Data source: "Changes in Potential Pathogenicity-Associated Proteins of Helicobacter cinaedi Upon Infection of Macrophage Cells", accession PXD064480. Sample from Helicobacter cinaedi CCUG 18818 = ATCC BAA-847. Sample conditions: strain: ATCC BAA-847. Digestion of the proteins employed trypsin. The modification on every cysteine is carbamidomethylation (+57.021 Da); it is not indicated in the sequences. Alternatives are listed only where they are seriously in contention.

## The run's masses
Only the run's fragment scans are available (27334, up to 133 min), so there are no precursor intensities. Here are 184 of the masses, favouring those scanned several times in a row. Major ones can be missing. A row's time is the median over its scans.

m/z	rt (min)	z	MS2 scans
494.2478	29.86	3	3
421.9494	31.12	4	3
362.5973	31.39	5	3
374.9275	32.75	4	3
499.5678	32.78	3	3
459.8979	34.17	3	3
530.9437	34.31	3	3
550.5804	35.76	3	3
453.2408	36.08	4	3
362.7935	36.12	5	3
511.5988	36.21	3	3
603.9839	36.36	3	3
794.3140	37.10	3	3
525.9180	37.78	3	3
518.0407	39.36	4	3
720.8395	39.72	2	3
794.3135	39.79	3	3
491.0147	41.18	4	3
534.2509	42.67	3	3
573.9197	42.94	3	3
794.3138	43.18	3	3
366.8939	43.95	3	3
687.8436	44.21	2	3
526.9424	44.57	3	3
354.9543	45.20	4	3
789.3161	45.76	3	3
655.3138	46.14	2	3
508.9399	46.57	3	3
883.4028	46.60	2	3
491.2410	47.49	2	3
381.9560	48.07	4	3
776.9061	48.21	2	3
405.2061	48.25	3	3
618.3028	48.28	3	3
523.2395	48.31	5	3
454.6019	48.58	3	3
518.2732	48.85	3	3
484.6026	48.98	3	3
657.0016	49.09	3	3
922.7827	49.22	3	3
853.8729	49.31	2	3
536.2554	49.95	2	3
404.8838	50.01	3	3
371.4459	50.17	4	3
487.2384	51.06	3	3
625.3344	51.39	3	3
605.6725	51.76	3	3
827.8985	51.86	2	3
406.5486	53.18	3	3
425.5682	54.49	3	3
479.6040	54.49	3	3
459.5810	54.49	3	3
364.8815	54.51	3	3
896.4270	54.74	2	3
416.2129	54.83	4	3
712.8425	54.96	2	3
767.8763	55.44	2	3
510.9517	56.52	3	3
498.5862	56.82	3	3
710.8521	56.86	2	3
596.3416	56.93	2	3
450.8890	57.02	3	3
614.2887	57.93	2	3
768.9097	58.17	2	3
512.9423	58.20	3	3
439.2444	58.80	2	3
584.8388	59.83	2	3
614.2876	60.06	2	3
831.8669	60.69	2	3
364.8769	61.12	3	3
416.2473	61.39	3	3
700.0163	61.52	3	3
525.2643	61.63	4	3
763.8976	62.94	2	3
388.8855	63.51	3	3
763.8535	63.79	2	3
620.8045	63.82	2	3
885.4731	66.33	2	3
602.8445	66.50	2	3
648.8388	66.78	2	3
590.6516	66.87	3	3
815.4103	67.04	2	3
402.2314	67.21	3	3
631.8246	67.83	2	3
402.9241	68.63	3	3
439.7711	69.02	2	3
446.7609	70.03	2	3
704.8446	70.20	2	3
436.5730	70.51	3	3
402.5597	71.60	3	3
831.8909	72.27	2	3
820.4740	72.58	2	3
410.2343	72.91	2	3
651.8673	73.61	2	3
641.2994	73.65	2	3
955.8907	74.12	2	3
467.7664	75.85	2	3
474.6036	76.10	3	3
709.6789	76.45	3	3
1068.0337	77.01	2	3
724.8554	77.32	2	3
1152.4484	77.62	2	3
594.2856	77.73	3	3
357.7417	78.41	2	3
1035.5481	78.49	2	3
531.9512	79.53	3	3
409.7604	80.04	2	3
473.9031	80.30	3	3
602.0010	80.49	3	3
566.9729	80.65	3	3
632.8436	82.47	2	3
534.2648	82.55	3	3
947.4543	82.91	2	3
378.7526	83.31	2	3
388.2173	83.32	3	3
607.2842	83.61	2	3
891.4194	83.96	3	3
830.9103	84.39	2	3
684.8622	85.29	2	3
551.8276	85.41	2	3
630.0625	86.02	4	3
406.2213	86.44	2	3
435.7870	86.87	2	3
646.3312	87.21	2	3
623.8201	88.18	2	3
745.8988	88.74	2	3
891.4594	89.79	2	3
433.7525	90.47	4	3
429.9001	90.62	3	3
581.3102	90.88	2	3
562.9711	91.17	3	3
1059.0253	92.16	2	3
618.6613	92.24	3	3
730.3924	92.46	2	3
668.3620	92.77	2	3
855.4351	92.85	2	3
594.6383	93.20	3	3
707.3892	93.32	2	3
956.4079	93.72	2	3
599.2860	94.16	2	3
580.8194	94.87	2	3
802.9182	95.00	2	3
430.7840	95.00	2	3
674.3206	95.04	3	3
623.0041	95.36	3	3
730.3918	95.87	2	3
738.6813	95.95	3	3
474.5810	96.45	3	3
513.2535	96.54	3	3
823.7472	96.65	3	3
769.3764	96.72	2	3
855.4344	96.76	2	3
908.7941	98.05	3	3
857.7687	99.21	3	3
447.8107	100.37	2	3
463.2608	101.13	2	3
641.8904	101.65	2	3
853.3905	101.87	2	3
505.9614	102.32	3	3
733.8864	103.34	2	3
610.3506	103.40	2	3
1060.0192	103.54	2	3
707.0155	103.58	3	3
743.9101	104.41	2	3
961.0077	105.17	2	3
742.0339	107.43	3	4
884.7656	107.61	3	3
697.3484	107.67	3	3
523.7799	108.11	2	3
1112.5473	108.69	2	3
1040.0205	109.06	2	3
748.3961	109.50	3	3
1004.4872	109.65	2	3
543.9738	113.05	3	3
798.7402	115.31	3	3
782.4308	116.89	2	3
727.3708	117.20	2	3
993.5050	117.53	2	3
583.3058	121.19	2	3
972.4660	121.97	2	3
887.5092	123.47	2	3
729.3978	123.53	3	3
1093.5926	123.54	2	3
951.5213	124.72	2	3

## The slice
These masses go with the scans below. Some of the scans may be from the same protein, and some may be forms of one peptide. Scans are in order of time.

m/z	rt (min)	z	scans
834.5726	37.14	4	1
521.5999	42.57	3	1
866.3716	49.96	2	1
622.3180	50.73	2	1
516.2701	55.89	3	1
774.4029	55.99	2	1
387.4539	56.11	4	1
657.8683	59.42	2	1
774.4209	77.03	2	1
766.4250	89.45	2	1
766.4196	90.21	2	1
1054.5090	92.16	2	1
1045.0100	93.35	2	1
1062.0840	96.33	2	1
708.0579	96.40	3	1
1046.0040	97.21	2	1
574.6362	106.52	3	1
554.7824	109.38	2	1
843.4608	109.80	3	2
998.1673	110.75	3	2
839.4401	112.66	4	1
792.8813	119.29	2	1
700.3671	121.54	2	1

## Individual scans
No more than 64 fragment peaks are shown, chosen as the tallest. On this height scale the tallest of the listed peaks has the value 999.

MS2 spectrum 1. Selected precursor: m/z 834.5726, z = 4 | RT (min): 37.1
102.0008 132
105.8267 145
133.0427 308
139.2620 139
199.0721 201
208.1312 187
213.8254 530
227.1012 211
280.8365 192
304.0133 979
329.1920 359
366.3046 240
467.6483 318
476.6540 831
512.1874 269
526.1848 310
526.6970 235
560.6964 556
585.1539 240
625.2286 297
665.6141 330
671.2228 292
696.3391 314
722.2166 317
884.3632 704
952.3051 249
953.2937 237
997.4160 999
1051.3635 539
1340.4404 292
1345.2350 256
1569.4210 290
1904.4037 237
Fragment ions: none
Possible identities: no confident match

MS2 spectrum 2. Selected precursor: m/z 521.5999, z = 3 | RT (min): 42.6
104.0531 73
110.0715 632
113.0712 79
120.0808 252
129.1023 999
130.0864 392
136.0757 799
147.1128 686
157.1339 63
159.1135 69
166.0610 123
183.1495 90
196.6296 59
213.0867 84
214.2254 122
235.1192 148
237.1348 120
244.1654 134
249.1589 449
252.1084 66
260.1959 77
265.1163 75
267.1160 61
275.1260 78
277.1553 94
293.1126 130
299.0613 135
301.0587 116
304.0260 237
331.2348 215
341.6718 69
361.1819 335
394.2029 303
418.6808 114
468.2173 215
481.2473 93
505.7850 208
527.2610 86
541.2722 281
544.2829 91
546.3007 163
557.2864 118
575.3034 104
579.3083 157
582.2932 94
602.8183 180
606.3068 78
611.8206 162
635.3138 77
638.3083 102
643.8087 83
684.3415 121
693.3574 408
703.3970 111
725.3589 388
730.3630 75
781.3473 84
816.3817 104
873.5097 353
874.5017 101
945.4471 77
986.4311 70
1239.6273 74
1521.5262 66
Fragment ions: imm(M) 104.0531, imm(H) 110.0715, y1-H2O 129.1023, y1-NH3 130.0864, imm(Y) 136.0757, y1 147.1128, a2 249.1589, y2 260.1959, int YE-CO 265.1163, b2 277.1553, int YE 293.1126, y3 331.2348, y9++ 505.7850, y5-H2O 557.2864, y5 575.3034, y10++ 579.3083, y11-NH3++ 635.3138, y12-CH4SO++ 693.3574, y6 703.3970, y12++ 725.3589, y8 873.5097
Possible identities:
  IYEM[Oxidation]HGLKEDALK [0.99]
From: Tetratricopeptide repeat protein (HCCG_01575, A0ABN0BCD8)

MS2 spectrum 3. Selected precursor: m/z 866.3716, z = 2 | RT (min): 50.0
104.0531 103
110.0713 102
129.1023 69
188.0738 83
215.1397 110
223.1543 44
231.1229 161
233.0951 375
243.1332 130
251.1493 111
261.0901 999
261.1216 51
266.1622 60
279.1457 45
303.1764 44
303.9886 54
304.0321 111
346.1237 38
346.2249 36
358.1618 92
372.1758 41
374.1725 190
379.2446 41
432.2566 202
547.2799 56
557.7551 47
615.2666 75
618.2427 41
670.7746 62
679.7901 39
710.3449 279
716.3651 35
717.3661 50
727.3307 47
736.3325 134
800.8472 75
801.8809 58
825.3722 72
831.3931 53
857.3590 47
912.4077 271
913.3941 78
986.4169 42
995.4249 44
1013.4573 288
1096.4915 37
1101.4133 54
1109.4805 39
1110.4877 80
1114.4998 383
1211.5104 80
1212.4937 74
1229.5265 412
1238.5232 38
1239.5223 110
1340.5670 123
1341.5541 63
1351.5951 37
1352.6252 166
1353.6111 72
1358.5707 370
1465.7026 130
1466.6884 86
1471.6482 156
Fragment ions: none
Possible identities: no peptide assigned
Several fragments fit a peptide of similar m/z: KHLLEYDDVANEQR (2+, m/z 865.43): b2 266.1622, y2 303.1764, b3 379.2446, y6 716.3651, y7 831.3931, y9 1109.4805, y10 1238.5232

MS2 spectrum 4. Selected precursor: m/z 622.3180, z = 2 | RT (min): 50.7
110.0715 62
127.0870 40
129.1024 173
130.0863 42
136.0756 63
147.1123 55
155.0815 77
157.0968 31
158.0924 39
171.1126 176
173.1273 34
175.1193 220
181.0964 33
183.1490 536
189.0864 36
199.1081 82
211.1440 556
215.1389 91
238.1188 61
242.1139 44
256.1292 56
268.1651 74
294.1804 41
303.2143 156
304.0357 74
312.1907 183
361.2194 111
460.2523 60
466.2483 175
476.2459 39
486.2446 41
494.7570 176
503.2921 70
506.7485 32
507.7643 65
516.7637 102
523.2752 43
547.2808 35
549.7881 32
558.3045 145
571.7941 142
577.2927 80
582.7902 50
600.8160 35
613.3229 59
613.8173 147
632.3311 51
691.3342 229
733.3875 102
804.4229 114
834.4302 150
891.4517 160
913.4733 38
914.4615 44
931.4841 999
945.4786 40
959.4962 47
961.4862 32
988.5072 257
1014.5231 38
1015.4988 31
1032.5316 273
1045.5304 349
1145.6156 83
Fragment ions: y1-NH3 158.0924, a2 171.1126, y1 175.1193, b2-H2O 181.0964, b2 199.1081, b3-H2O 238.1188, int GPS 242.1139, b3 256.1292, y3 361.2194, y4 476.2459, y9-NH3++ 486.2446, y9++ 494.7570, y11++ 571.7941, y5 577.2927, y6 691.3342, y7 804.4229, y8 891.4517, y9 988.5072, y10 1045.5304
Possible identities:
  TPGPSINTDSVR [0.99]
From: Outer membrane protein (HCBAA847_1211, A0AAI8QH53)

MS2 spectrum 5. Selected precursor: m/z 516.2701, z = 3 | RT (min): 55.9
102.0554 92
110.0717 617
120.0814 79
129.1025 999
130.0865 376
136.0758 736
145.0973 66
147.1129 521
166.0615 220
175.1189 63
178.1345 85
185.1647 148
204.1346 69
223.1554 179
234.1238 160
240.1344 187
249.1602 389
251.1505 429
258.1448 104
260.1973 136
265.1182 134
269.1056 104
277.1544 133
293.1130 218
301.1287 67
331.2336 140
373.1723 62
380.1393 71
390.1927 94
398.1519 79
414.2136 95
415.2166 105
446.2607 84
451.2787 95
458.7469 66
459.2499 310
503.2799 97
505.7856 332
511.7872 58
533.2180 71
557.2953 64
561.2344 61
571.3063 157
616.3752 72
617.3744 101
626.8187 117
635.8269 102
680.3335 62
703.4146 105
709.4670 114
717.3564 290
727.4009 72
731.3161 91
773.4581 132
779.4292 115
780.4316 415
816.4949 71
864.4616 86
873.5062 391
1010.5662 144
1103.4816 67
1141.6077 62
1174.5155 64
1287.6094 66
Compared with scan 2, the neutral mass is about 15.99 Da lighter. Shared peaks include scan 2's b2, y1, y2, y3, y8 and y9++. Shifted by that mass, divided by the ion's charge: scan 2's y10++ to 571.3063, y12++ to 717.3564.
Fragment ions: imm(E) 102.0554, imm(H) 110.0717, y1-H2O 129.1025, y1-NH3 130.0865, imm(Y) 136.0758, y1 147.1129, int KE-H2O 240.1344, a2 249.1602, int KE 258.1448, y2 260.1973, int YE-CO 265.1182, int MH 269.1056, b2 277.1544, int YE 293.1130, y3 331.2336, int KED 373.1723, int EMH-H2O 380.1393, int EMH 398.1519, y4 446.2607, y9++ 505.7856, y5-H2O 557.2953, y10++ 571.3063, y11-H2O++ 626.8187, y11++ 635.8269, y12++ 717.3564, b6 731.3161, y8 873.5062, y9 1010.5662, y10 1141.6077, b11 1287.6094
Possible identities:
  IYEMHGLKEDALK [0.99]
From: Tetratricopeptide repeat protein (HCCG_01575, A0ABN0BCD8)

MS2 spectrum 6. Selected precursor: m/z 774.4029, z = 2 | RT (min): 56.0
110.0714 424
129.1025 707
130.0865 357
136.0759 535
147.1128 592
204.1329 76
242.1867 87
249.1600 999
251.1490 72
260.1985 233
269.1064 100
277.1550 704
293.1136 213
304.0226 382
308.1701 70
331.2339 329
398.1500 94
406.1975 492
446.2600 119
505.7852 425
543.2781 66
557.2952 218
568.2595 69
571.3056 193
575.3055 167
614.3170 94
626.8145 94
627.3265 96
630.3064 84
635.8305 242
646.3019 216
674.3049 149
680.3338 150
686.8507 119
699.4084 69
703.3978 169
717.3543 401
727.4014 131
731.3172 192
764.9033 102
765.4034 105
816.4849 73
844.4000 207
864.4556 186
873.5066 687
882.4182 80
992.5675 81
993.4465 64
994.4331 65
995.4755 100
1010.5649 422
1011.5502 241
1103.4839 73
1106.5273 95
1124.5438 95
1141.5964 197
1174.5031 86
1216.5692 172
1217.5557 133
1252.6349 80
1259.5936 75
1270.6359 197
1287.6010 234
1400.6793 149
Fragment ions: imm(H) 110.0714, y1-H2O 129.1025, y1-NH3 130.0865, imm(Y) 136.0759, y1 147.1128, y2-H2O 242.1867, a2 249.1600, y2 260.1985, int MH 269.1064, b2 277.1550, int YE 293.1136, int HGL 308.1701, y3 331.2339, int EMH 398.1500, b3 406.1975, y4 446.2600, y9++ 505.7852, y5-H2O 557.2952, y10++ 571.3056, y5 575.3055, y11-H2O++ 626.8145, y11++ 635.8305, a5 646.3019, b5 674.3049, y6 703.3978, y12++ 717.3543, b6 731.3172, precursor-H2O++ 764.9033, precursor-H2O++ 13C 765.4034, y7 816.4849, b7 844.4000, y8 873.5066, y9-H2O 992.5675, y9 1010.5649, y10 1141.5964, b10 1216.5692, y11-H2O 1252.6349, y11 1270.6359, b11 1287.6010, b12 1400.6793
Possible identities:
  IYEMHGLKEDALK selected as M+1 [0.99]
From: Tetratricopeptide repeat protein (HCCG_01575, A0ABN0BCD8)

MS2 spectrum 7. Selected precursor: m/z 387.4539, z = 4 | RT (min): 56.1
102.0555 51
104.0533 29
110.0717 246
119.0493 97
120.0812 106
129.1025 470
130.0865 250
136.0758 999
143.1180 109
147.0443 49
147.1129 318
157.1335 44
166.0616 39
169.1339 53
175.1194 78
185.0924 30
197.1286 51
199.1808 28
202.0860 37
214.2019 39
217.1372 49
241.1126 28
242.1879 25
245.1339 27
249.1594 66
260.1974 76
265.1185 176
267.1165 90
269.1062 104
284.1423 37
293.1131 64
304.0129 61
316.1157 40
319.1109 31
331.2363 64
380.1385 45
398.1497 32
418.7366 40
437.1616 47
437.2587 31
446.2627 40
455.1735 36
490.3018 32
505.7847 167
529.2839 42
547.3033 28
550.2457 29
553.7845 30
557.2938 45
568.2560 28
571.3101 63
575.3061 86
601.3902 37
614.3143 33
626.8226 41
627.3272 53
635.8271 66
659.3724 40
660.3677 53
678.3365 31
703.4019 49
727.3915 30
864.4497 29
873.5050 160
The same neutral mass as scan 5, at another charge and at about the same time. Recurring here: scan 5's y1, y2, y3, y4, y8, y9++, y10++ and y11++.
Fragment ions: imm(E) 102.0555, imm(M) 104.0533, imm(H) 110.0717, y1-H2O 129.1025, y1-NH3 130.0865, imm(Y) 136.0758, y1 147.1129, int MH-CO 241.1126, y2-H2O 242.1879, a2 249.1594, y2 260.1974, int YE-CO 265.1185, int MH 269.1062, int YE 293.1131, int EDA 316.1157, y3 331.2363, int EMH-H2O 380.1385, int EMH 398.1497, y8++ 437.2587, y4 446.2627, int EMHG 455.1735, y9++ 505.7847, y5-H2O 557.2938, y10++ 571.3101, y5 575.3061, y11-H2O++ 626.8226, y11-H2O++ 13C 627.3272, y11++ 635.8271, y6 703.4019, y8 873.5050
Possible identities:
  IYEMHGLKEDALK [0.99]
From: Tetratricopeptide repeat protein (HCCG_01575, A0ABN0BCD8)

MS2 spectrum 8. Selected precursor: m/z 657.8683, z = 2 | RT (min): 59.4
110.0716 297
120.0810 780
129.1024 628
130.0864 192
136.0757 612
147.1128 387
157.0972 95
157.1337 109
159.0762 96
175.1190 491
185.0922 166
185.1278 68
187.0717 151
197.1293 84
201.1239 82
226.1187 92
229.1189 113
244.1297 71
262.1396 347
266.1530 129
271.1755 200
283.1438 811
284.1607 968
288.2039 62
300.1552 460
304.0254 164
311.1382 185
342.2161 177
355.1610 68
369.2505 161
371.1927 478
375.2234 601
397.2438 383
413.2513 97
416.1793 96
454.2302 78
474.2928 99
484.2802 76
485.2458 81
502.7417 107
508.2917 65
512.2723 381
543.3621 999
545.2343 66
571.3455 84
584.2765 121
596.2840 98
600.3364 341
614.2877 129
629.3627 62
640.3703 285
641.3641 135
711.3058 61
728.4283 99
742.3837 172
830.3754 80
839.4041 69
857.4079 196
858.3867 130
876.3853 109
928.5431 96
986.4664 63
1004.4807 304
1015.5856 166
Fragment ions: y1-H2O 129.1024, y1-NH3 130.0864, y1 147.1128, a2 159.0762, b2 187.0717, b3 300.1552, y9++ 508.2917, y5 600.3364, y6 728.4283, y8 928.5431, y9 1015.5856
Possible identities:
  N[Deamidated]ALSSLKPEQVK [0.75]
  something else [0.25]
From: Phosphate ABC transporter (HCBAA847_0464, A0AAI8MM04), if the peptide is right

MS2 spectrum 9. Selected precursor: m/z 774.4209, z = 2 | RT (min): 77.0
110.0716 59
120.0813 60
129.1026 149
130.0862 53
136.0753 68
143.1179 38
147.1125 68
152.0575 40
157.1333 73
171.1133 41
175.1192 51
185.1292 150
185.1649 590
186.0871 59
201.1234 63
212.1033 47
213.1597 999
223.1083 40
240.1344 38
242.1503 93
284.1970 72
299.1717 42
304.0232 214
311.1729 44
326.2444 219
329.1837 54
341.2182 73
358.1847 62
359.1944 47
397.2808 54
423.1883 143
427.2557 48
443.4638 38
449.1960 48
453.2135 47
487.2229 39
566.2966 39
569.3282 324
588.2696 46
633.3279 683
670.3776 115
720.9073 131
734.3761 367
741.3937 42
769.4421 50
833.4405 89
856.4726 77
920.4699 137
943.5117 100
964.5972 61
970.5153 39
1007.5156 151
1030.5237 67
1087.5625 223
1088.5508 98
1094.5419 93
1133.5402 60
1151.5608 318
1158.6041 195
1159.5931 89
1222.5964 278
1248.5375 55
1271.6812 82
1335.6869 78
Fragment ions: y1-H2O 129.1026, y1-NH3 130.0862, y1 147.1125, int IA-CO 157.1333, int IA 185.1292, a2 185.1649, int VT 201.1234, b2 213.1597, int IAG 242.1503, int VIA 284.1970, b3 326.2444, int IAGS 329.1837, int VIAG 341.2182, y3-CH4SO 359.1944, b4 397.2808, y3 423.1883, int PLM[Oxidation]E 487.2229, y5-CH4SO 569.3282, y5 633.3279, y6-CH4SO 670.3776, y6 734.3761, y7-CH4SO 769.4421, y7 833.4405, y8-CH4SO 856.4726, y8 920.4699, y9-CH4SO 943.5117, y9 1007.5156, y11-CH4SO 1087.5625, y10 1094.5419, y11-H2O 1133.5402, y11 1151.5608, y12-CH4SO 1158.6041, y12 1222.5964, y13-CH4SO 1271.6812, y13 1335.6869
Possible identities:
  IVIAGSSSVTPLM[Oxidation]EK [0.99]
From: Phosphate ABC transporter (HCBAA847_0464, A0AAI8MM04)

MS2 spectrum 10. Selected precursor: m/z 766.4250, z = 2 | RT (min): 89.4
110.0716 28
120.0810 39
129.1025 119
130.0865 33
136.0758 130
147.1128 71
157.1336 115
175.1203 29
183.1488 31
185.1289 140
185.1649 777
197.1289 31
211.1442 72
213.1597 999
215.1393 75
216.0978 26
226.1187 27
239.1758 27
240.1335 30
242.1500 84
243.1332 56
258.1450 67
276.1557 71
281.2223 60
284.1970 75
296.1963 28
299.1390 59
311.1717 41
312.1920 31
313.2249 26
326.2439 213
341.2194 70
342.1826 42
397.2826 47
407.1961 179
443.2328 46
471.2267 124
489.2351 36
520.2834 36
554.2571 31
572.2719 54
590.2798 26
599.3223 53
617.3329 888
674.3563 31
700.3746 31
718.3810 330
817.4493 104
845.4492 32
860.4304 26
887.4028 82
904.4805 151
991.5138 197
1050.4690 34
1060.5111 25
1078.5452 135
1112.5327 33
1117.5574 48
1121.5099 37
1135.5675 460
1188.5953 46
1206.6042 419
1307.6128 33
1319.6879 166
Compared with scan 9, the neutral mass is about 15.99 Da lighter. Recurring here: that scan's b2, b3, b4 and y1. Shifted by that mass: scan 9's y3 to 407.1961, y5 to 617.3329, y6 to 718.3810, y7 to 817.4493, y8 to 904.4805.
Fragment ions: y1-H2O 129.1025, y1-NH3 130.0865, y1 147.1128, int IA-CO 157.1336, int PL-CO 183.1488, int IA 185.1289, a2 185.1649, int PL 211.1442, b2 213.1597, int AGS 216.0978, int IAG 242.1500, y2-H2O 258.1450, y2 276.1557, int VIA 284.1970, int TPL 312.1920, b3 326.2439, int VIAG 341.2194, int PLM 342.1826, b4 397.2826, y3 407.1961, int TPLM 443.2328, int PLME 471.2267, y4 520.2834, y5-H2O 599.3223, y5 617.3329, y6-H2O 700.3746, y6 718.3810, y7 817.4493, y8 904.4805, y9 991.5138, y10 1078.5452, y11-H2O 1117.5574, y11 1135.5675, y12-H2O 1188.5953, y12 1206.6042, y13 1319.6879
Possible identities:
  IVIAGSSSVTPLMEK [0.99]
From: Phosphate ABC transporter (HCBAA847_0464, A0AAI8MM04)

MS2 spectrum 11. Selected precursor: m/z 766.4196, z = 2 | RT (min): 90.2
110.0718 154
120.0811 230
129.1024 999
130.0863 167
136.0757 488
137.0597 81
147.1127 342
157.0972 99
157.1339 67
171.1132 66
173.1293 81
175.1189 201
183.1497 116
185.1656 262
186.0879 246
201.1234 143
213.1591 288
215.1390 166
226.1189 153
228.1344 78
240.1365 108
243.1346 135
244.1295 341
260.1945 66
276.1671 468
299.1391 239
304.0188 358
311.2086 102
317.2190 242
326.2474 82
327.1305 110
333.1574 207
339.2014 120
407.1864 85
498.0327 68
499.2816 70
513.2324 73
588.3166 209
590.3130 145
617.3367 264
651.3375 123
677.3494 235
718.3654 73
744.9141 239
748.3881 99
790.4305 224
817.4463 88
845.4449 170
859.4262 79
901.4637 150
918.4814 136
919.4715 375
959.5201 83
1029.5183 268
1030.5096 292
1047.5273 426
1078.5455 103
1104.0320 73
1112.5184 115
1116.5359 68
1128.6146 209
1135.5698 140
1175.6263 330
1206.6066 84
The same precursor as scan 10. Shared peaks include that scan's b2, b3, y1, y5, y7, y10, y11 and y12.
Fragment ions: y1-H2O 129.1024, y1-NH3 130.0863, y1 147.1127, a2 185.1656, b2 213.1591, b3 326.2474, y5 617.3367, y13-H2O++ 651.3375, y7 817.4463, y10 1078.5455, y11 1135.5698, y12 1206.6066
Possible identities:
  IVIAGSSSVTPLMEK [0.90]
From: Phosphate ABC transporter (HCBAA847_0464, A0AAI8MM04)

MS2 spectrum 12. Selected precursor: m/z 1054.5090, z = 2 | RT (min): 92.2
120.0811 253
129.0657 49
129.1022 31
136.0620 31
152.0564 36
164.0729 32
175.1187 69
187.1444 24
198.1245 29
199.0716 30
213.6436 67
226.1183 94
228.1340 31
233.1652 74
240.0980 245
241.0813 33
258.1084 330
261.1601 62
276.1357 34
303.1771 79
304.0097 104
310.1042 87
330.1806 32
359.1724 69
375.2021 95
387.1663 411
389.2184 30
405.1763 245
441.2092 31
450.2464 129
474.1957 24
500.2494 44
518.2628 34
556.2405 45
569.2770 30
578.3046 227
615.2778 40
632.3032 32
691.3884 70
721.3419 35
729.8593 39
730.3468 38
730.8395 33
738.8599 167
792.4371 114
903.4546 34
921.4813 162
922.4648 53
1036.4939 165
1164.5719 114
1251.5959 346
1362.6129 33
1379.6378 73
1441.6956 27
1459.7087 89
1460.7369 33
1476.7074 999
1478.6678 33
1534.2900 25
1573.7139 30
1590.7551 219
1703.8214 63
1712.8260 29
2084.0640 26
Fragment ions: imm(F) 120.0811, y1 175.1187, int PQ-CO 198.1245, int PQ 226.1183, int LN 228.1340, int FL-CO 233.1652, b2-H2O 240.0980, b2-NH3 241.0813, b2 258.1084, int FL 261.1601, int QF 276.1357, y2 303.1771, int FLN 375.2021, b3-H2O 387.1663, int QFL 389.2184, b3 405.1763, int PQSQ 441.2092, y3 450.2464, b4-H2O 500.2494, b4 518.2628, y4 578.3046, b5-NH3 615.2778, b5 632.3032, y5 691.3884, y12-H2O++ 729.8593, y12-NH3++ 730.3468, y12++ 738.8599, y6 792.4371, y7 921.4813, y9 1164.5719, y10 1251.5959, y12 1476.7074, y13-NH3 1573.7139, y13 1590.7551, y14 1703.8214
Possible identities:
  EQFLNPQSQDETIQFQR [0.99]
From: Tetratricopeptide repeat protein (HCCG_01575, A0ABN0BCD8)

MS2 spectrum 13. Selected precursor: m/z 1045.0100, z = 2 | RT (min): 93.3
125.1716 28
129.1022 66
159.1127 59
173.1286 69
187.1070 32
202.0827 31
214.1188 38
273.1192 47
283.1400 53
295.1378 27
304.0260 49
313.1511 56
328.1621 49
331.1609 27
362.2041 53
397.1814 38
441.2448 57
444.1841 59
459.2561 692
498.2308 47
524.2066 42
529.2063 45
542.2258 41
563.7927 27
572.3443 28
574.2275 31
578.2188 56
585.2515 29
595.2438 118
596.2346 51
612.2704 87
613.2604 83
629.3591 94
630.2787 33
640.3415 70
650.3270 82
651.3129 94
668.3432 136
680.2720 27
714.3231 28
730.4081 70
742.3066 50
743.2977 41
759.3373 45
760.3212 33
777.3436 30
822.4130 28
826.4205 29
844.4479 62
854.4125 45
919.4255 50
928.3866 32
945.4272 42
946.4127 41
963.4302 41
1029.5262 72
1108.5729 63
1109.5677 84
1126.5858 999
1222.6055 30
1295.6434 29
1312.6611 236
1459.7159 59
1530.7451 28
Fragment ions: y1-H2O 129.1022, a2 159.1127, b2 187.1070, int NS 202.0827, int SNA 273.1192, int PGQ 283.1400, int PGGT 313.1511, y4 362.2041, int PGQN 397.1814, y5-H2O 441.2448, y5 459.2561, int PGQNT 498.2308, b6-NH3 542.2258, y12++ 563.7927, y6 572.3443, b7-H2O 612.2704, b7-NH3 613.2604, y7 629.3591, b7 630.2787, y8 730.4081, b8-H2O 759.3373, b8-NH3 760.3212, b8 777.3436, y9 844.4479, b9-H2O 945.4272, b9-NH3 946.4127, b9 963.4302, y11 1029.5262, y12-H2O 1108.5729, y12-NH3 1109.5677, y12 1126.5858, y13-NH3 1295.6434, y13 1312.6611, y14 1459.7159, y15 1530.7451
Possible identities:
  SVGNSNAFWPGQNTGLPGGTK [0.95]
From: Outer membrane protein (HCBAA847_1211, A0AAI8QH53)

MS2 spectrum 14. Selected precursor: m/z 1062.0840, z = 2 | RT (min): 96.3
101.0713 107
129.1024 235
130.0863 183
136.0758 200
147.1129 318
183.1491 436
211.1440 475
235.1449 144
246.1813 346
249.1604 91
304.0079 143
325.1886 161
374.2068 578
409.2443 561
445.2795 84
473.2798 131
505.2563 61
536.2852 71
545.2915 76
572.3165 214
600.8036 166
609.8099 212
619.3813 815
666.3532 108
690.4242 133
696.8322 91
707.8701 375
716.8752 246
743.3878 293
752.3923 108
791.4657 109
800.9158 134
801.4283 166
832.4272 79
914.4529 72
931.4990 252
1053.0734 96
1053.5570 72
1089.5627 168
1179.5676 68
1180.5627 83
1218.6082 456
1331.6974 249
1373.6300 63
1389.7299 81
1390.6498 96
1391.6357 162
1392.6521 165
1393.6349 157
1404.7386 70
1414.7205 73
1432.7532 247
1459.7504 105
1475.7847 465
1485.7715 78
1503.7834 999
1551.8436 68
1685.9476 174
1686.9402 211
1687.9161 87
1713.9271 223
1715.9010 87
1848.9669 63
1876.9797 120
Fragment ions: y1-H2O 129.1024, y1-NH3 130.0863, imm(Y) 136.0758, y1 147.1129, int PI-CO 183.1491, int PI 211.1440, y2 246.1813, int PIY 374.2068, y3 409.2443, b11-H2O++ 536.2852, b11++ 545.2915, b6 572.3165, b12-H2O++ 600.8036, b12++ 609.8099, y5 619.3813, b13++ 666.3532, y6 690.4242, b14-H2O++ 707.8701, b14++ 716.8752, b15-H2O++ 743.3878, b15++ 752.3923, y7 791.4657, b16++ 800.9158, b8 832.4272, b9 931.4990, precursor-NH3++ 1053.0734, b11 1089.5627, b12 1218.6082, b13 1331.6974, b14-H2O 1414.7205, b14 1432.7532, a15 1475.7847, b15-H2O 1485.7715, b15 1503.7834, b17 1713.9271, b18 1876.9797
Possible identities:
  SASGLRPYVGTEITAPIYVK selected as M+1 [0.99]
From: Outer membrane protein (HCBAA847_1211, A0AAI8QH53)

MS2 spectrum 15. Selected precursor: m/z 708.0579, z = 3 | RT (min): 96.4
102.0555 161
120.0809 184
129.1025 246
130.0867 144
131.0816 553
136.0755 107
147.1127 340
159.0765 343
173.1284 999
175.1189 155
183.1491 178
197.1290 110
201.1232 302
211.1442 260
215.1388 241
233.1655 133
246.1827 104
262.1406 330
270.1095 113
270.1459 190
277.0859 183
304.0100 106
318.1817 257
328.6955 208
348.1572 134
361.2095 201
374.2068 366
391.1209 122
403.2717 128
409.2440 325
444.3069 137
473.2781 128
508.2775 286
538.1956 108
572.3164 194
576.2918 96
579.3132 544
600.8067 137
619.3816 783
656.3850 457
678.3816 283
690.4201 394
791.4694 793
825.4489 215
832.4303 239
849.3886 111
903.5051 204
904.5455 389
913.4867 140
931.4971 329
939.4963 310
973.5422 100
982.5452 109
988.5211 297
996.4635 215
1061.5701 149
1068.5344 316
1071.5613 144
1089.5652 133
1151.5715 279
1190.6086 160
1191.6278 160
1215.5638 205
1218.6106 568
Fragment ions: imm(E) 102.0555, y1-H2O 129.1025, y1-NH3 130.0867, a2 131.0816, imm(Y) 136.0755, y1 147.1127, b2 159.0765, int PI-CO 183.1491, int IT-H2O 197.1290, int PI 211.1442, int IT 215.1388, y2 246.1827, int TAP 270.1459, int PIY 374.2068, y3 409.2440, int PIYV 473.2781, b6 572.3164, b12-H2O++ 600.8067, y5 619.3816, y6 690.4201, y7 791.4694, b8 832.4303, a9 903.5051, y8 904.5455, b9-H2O 913.4867, b9 931.4971, y18-H2O++ 973.5422, y18++ 982.5452, b10 988.5211, a11 1061.5701, b11-H2O 1071.5613, b11 1089.5652, a12 1190.6086, b12 1218.6106
Possible identities:
  SASGLRPYVGTEITAPIYVK [0.99]
From: Outer membrane protein (HCBAA847_1211, A0AAI8QH53)
Likely interfering peptide: TVM[Oxidation]ENFVAFVDK (2+, m/z 708.35): b2 201.1232, y2 262.1406, b3 348.1572, y3 361.2095, y4 508.2775, y5 579.3132, y6 678.3816, y7 825.4489, y8 939.4963, y9 1068.5344, y10 1215.5638

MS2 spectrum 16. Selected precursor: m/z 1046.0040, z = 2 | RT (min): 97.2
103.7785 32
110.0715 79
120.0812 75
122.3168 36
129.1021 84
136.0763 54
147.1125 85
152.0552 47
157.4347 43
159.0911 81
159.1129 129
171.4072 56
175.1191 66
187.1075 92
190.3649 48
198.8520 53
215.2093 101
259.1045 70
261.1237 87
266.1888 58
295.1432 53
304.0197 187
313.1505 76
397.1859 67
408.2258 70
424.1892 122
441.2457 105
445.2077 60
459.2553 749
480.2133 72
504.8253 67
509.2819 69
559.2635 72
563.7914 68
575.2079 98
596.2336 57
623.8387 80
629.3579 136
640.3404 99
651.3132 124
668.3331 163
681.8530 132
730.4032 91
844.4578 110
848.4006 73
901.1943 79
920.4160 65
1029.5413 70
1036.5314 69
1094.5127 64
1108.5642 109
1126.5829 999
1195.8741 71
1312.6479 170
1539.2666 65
Fragment ions: imm(F) 120.0812, y1-H2O 129.1021, y1 147.1125, imm(W) 159.0911, a2 159.1129, b2 187.1075, int GNS 259.1045, int PGGT 313.1505, y5-H2O 441.2457, b5 445.2077, y5 459.2553, y12++ 563.7914, y7 629.3579, y8 730.4032, y9 844.4578, y11 1029.5413, y12-H2O 1108.5642, y12 1126.5829, y13 1312.6479
Possible identities:
  SVGNSN[Deamidated]AFWPGQNTGLPGGTK selected as M+1 [0.80]
  SVGN[Deamidated]SNAFWPGQNTGLPGGTK selected as M+1 [0.10]
From: Outer membrane protein (HCBAA847_1211, A0AAI8QH53)

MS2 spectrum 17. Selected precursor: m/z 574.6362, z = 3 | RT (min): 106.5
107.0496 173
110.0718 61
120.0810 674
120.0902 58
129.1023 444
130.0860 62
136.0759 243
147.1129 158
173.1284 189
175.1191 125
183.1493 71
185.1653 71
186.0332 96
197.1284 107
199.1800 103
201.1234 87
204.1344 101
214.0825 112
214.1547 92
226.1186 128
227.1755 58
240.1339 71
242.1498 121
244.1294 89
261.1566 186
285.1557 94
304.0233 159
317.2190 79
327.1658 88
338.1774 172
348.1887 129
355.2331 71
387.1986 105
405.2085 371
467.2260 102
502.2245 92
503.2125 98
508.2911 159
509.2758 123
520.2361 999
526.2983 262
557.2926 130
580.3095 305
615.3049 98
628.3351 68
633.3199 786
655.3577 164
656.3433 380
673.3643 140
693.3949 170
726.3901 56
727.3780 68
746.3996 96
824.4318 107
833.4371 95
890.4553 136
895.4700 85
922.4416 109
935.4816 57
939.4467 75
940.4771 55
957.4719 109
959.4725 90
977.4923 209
Fragment ions: imm(F) 120.0810, y1-H2O 129.1023, y1-NH3 130.0860, y1 147.1129, int SI-CO 173.1284, int LL-CO 199.1800, int SI 201.1234, a2 214.1547, int LL 227.1755, b2 242.1498, y2-NH3 244.1294, y2 261.1566, int LGN 285.1557, y3 348.1887, b3 355.2331, y4-H2O 387.1986, y4 405.2085, y5-H2O 502.2245, y5-NH3 503.2125, b5-H2O 508.2911, b5-NH3 509.2758, y5 520.2361, b5 526.2983, y6-H2O 615.3049, y6 633.3199, b6-H2O 655.3577, b6-NH3 656.3433, b6 673.3643, b7-H2O 726.3901, b7-NH3 727.3780, y7 746.3996, y8 833.4371, y9 890.4553, b10-H2O 957.4719, y10-H2O 959.4725, y10 977.4923
Possible identities:
  QLLGNFASGSILN[Deamidated]GSNK selected as M+1 [0.90]
From: Outer membrane protein (HCBAA847_1211, A0AAI8QH53)

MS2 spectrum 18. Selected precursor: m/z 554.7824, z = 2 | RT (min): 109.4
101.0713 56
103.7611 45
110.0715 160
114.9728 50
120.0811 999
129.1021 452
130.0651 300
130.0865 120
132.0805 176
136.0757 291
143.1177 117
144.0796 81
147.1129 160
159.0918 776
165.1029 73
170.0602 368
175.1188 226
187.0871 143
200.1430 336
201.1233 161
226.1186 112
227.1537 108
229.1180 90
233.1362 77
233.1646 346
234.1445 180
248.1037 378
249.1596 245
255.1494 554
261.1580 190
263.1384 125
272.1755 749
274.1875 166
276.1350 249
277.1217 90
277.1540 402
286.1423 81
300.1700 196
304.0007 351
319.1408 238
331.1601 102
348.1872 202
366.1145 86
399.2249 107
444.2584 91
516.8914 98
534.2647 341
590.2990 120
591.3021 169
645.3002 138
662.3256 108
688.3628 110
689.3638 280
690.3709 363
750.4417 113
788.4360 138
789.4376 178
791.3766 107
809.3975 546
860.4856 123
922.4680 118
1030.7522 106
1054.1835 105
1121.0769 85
Fragment ions: imm(Q) 101.0713, imm(F) 120.0811, y1-H2O 129.1021, y1-NH3 130.0865, y1 147.1129, imm(W) 159.0918, y2 234.1445, a2 272.1755, b2 300.1700, y3-NH3 331.1601, y3 348.1872, y4 534.2647, y5-NH3 645.3002, y5 662.3256, y6-H2O 791.3766, y6 809.3975, y7 922.4680
Possible identities:
  WLFQWNSK [0.99]
From: Tetratricopeptide repeat protein (HCCG_01575, A0ABN0BCD8)

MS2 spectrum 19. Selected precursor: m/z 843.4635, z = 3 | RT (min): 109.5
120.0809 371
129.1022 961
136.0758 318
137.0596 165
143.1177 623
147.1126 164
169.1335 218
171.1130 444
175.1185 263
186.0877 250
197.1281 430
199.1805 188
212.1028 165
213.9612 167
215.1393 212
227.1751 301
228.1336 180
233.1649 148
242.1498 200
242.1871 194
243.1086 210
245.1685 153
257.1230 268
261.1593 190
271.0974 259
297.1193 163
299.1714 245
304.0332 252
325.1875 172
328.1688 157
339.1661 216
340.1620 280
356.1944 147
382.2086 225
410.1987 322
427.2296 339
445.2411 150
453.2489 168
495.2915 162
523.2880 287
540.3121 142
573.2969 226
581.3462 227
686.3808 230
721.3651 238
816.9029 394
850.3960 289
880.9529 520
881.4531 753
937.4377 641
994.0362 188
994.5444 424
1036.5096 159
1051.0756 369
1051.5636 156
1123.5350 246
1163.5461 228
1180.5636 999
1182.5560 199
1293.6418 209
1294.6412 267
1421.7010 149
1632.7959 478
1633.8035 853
Fragment ions: none
Possible identities: no confident match

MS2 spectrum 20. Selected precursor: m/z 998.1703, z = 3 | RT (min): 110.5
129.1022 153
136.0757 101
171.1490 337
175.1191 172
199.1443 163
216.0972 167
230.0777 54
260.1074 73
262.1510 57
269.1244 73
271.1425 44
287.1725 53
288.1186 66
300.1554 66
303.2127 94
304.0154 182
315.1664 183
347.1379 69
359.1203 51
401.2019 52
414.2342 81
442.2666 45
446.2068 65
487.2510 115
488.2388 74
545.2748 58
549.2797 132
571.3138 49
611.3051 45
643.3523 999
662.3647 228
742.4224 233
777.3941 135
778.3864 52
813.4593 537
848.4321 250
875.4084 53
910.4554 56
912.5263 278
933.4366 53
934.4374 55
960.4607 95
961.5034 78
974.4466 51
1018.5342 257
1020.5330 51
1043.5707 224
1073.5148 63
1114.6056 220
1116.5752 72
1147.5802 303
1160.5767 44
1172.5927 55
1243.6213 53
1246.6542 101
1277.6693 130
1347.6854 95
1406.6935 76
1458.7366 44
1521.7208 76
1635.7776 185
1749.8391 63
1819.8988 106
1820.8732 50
Fragment ions: y1 175.1191, y2 262.1510, int N[Deamidated]AT 288.1186, int EGI 300.1554, int ATVE 401.2019, b4 442.2666, y5 549.2797, y6 662.3647, y7 777.3941, b15-H2O++ 778.3864, y8 848.4321, y9 961.5034, y10 1018.5342, y11 1147.5802, y12 1246.6542, y13 1347.6854, b14 1458.7366
Possible identities:
  AKIEIQQSDSTTGVN[Deamidated]ATVEGIADIGMVSR selected as M+1 [0.80]
  something else [0.20]
From: Phosphate ABC transporter (HCBAA847_0464, A0AAI8MM04), if the peptide is right

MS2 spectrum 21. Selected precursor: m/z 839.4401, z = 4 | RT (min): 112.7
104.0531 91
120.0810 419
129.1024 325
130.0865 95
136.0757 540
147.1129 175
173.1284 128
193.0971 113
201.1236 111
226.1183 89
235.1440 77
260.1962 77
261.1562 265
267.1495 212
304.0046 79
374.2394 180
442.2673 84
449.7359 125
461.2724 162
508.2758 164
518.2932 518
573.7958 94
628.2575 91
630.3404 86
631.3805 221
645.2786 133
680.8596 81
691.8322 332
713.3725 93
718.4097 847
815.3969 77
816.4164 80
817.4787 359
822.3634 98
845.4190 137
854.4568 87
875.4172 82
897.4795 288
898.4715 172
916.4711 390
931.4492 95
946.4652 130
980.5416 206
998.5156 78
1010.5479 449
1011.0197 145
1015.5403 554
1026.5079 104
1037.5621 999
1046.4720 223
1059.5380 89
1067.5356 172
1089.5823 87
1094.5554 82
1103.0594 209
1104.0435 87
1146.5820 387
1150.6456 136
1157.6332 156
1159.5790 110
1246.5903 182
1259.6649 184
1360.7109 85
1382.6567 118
Fragment ions: imm(M) 104.0531, y1-H2O 129.1024, y1-NH3 130.0865, imm(Y) 136.0757, y1 147.1129, int TV-CO 173.1284, int TV 201.1236, y2 261.1562, y3 374.2394, b4 442.2673, b9-H2O++ 449.7359, y4 461.2724, b10++ 508.2758, y5 518.2932, b11++ 573.7958, b12++ 630.3404, y6 631.3805, b13++ 680.8596, y7 718.4097, y8 817.4787, y16++ 854.4568, b9-H2O 898.4715, b9 916.4711, y9 980.5416, b10-NH3 998.5156, b10 1015.5403, y10 1037.5621, b20++ 1067.5356, b21-NH3++ 1094.5554, b21++ 1103.0594, b11 1146.5820, y11 1150.6456, b12 1259.6649, b13 1360.7109
Possible identities:
  KAEITNSTAVMLTTVSKDENAIGYVSLGSLNK [0.99]
From: Phosphate ABC transporter (HCBAA847_0464, A0AAI8MM04)

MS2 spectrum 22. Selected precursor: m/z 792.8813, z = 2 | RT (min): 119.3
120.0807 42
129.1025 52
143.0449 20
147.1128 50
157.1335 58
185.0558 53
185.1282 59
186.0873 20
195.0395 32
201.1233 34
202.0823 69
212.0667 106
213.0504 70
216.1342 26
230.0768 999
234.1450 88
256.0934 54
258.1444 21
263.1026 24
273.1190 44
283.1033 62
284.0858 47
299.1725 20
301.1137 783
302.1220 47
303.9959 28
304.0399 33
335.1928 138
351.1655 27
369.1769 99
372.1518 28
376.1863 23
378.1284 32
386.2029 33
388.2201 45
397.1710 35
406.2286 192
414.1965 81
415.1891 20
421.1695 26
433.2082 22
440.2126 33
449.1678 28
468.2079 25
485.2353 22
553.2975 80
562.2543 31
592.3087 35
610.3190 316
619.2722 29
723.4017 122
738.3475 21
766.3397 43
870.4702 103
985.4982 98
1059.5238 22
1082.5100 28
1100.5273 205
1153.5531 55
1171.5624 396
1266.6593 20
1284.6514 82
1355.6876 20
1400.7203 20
Fragment ions: imm(F) 120.0807, y1-H2O 129.1025, y1 147.1128, int AL-CO 157.1335, int AL 185.1282, int NA 186.0873, a2 202.0823, b2-H2O 212.0667, b2-NH3 213.0504, y2-H2O 216.1342, b2 230.0768, y2 234.1450, int DF 263.1026, a3 273.1190, b3-H2O 283.1033, b3-NH3 284.0858, int NAL 299.1725, b3 301.1137, y3 335.1928, int DFL 376.1863, int DDF 378.1284, a4 386.2029, y4-H2O 388.2201, b4-NH3 397.1710, y4 406.2286, b4 414.1965, int DFLG 433.2082, int ADDF 449.1678, b5-NH3 468.2079, b5 485.2353, y5 553.2975, y6-H2O 592.3087, y6 610.3190, y7 723.4017, y8 870.4702, y9 985.4982, y10-H2O 1082.5100, y10 1100.5273, y11-H2O 1153.5531, y11 1171.5624, y12 1284.6514, y13 1355.6876
Possible identities:
  DNALADDFLGFATSK [0.99]
From: Phosphate ABC transporter (HCBAA847_0464, A0AAI8MM04)

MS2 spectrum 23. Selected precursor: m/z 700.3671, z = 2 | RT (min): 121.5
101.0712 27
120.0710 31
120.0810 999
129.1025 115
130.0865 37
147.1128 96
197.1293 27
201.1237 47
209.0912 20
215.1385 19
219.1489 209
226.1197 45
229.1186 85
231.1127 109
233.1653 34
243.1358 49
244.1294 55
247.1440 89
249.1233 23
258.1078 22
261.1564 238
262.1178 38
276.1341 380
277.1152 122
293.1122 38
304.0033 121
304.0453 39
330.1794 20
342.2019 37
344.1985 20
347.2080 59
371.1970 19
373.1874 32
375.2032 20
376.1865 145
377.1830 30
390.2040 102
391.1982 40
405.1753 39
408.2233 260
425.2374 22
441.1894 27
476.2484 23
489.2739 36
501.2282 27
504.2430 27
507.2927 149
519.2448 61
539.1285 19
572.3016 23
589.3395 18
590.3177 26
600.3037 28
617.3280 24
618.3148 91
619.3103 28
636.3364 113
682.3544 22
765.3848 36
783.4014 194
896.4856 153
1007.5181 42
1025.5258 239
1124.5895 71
Fragment ions: a2 101.0712, imm(F) 120.0810, y1-H2O 129.1025, y1-NH3 130.0865, y1 147.1128, int VE-CO 201.1237, int EL-CO 215.1385, int FV-CO 219.1489, int VE 229.1186, int EL 243.1358, y2-NH3 244.1294, int FV 247.1440, int FE-CO 249.1233, y2 261.1564, int FN 262.1178, b3 276.1341, int FE 277.1152, int VEL 342.2019, a4 347.2080, b4 375.2032, int FVE 376.1865, int ELF 390.2040, y3-NH3 391.1982, y3 408.2233, a5 476.2484, b5 504.2430, y4 507.2927, int ELFE 519.2448, b6 617.3280, y5-H2O 618.3148, y5-NH3 619.3103, y5 636.3364, y6-H2O 765.3848, y6 783.4014, y7 896.4856, y8-H2O 1007.5181, y8 1025.5258, y9 1124.5895
Possible identities:
  GAFVELFEVFNK [0.99]
From: Phosphate ABC transporter (HCBAA847_0464, A0AAI8MM04)

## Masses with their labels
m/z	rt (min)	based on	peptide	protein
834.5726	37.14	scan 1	not assigned	-
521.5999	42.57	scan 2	IYEM[Oxidation]HGLKEDALK	Tetratricopeptide repeat protein (A0ABN0BCD8)
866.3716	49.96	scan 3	not assigned	-
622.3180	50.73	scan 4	TPGPSINTDSVR	Outer membrane protein (A0AAI8QH53)
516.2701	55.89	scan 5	IYEMHGLKEDALK	Tetratricopeptide repeat protein (A0ABN0BCD8)
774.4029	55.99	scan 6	IYEMHGLKEDALK selected as M+1	Tetratricopeptide repeat protein (A0ABN0BCD8)
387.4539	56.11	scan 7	IYEMHGLKEDALK	Tetratricopeptide repeat protein (A0ABN0BCD8)
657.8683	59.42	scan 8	N[Deamidated]ALSSLKPEQVK (uncertain)	Phosphate ABC transporter (A0AAI8MM04), if the peptide is right
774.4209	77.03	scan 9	IVIAGSSSVTPLM[Oxidation]EK	Phosphate ABC transporter (A0AAI8MM04)
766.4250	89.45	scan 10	IVIAGSSSVTPLMEK	Phosphate ABC transporter (A0AAI8MM04)
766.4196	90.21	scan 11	IVIAGSSSVTPLMEK	Phosphate ABC transporter (A0AAI8MM04)
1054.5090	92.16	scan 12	EQFLNPQSQDETIQFQR	Tetratricopeptide repeat protein (A0ABN0BCD8)
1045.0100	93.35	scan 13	SVGNSNAFWPGQNTGLPGGTK	Outer membrane protein (A0AAI8QH53)
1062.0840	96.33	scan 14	SASGLRPYVGTEITAPIYVK selected as M+1	Outer membrane protein (A0AAI8QH53)
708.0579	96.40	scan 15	SASGLRPYVGTEITAPIYVK	Outer membrane protein (A0AAI8QH53)
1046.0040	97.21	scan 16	SVGNSN[Deamidated]AFWPGQNTGLPGGTK selected as M+1 (uncertain)	Outer membrane protein (A0AAI8QH53)
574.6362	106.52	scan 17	QLLGNFASGSILN[Deamidated]GSNK selected as M+1	Outer membrane protein (A0AAI8QH53)
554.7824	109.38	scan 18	WLFQWNSK	Tetratricopeptide repeat protein (A0ABN0BCD8)
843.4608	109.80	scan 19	not assigned	-
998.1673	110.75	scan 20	AKIEIQQSDSTTGVN[Deamidated]ATVEGIADIGMVSR selected as M+1 (uncertain)	Phosphate ABC transporter (A0AAI8MM04), if the peptide is right
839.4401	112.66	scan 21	KAEITNSTAVMLTTVSKDENAIGYVSLGSLNK	Phosphate ABC transporter (A0AAI8MM04)
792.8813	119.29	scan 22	DNALADDFLGFATSK	Phosphate ABC transporter (A0AAI8MM04)
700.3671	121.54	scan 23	GAFVELFEVFNK	Phosphate ABC transporter (A0AAI8MM04)

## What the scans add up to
- Scans 2, 5, 6, 7, 12 and 18: 3 peptides of Tetratricopeptide repeat protein (HCCG_01575, A0ABN0BCD8). These scans cover residues 11-23 and 61-85 of its 86 residues.
- Scans 4, 13, 14, 15, 16 and 17: 4 peptides of Outer membrane protein (HCBAA847_1211, A0AAI8QH53). These scans cover residues 32-48, 91-131 and 222-233 of its 252 residues.
- Scans 9, 10, 11, 21, 22 and 23: 4 peptides of Phosphate ABC transporter (HCBAA847_0464, A0AAI8MM04). These scans cover residues 46-57, 69-100, 135-149 and 177-191 of its 285 residues. Scans 8 and 20 may belong here too.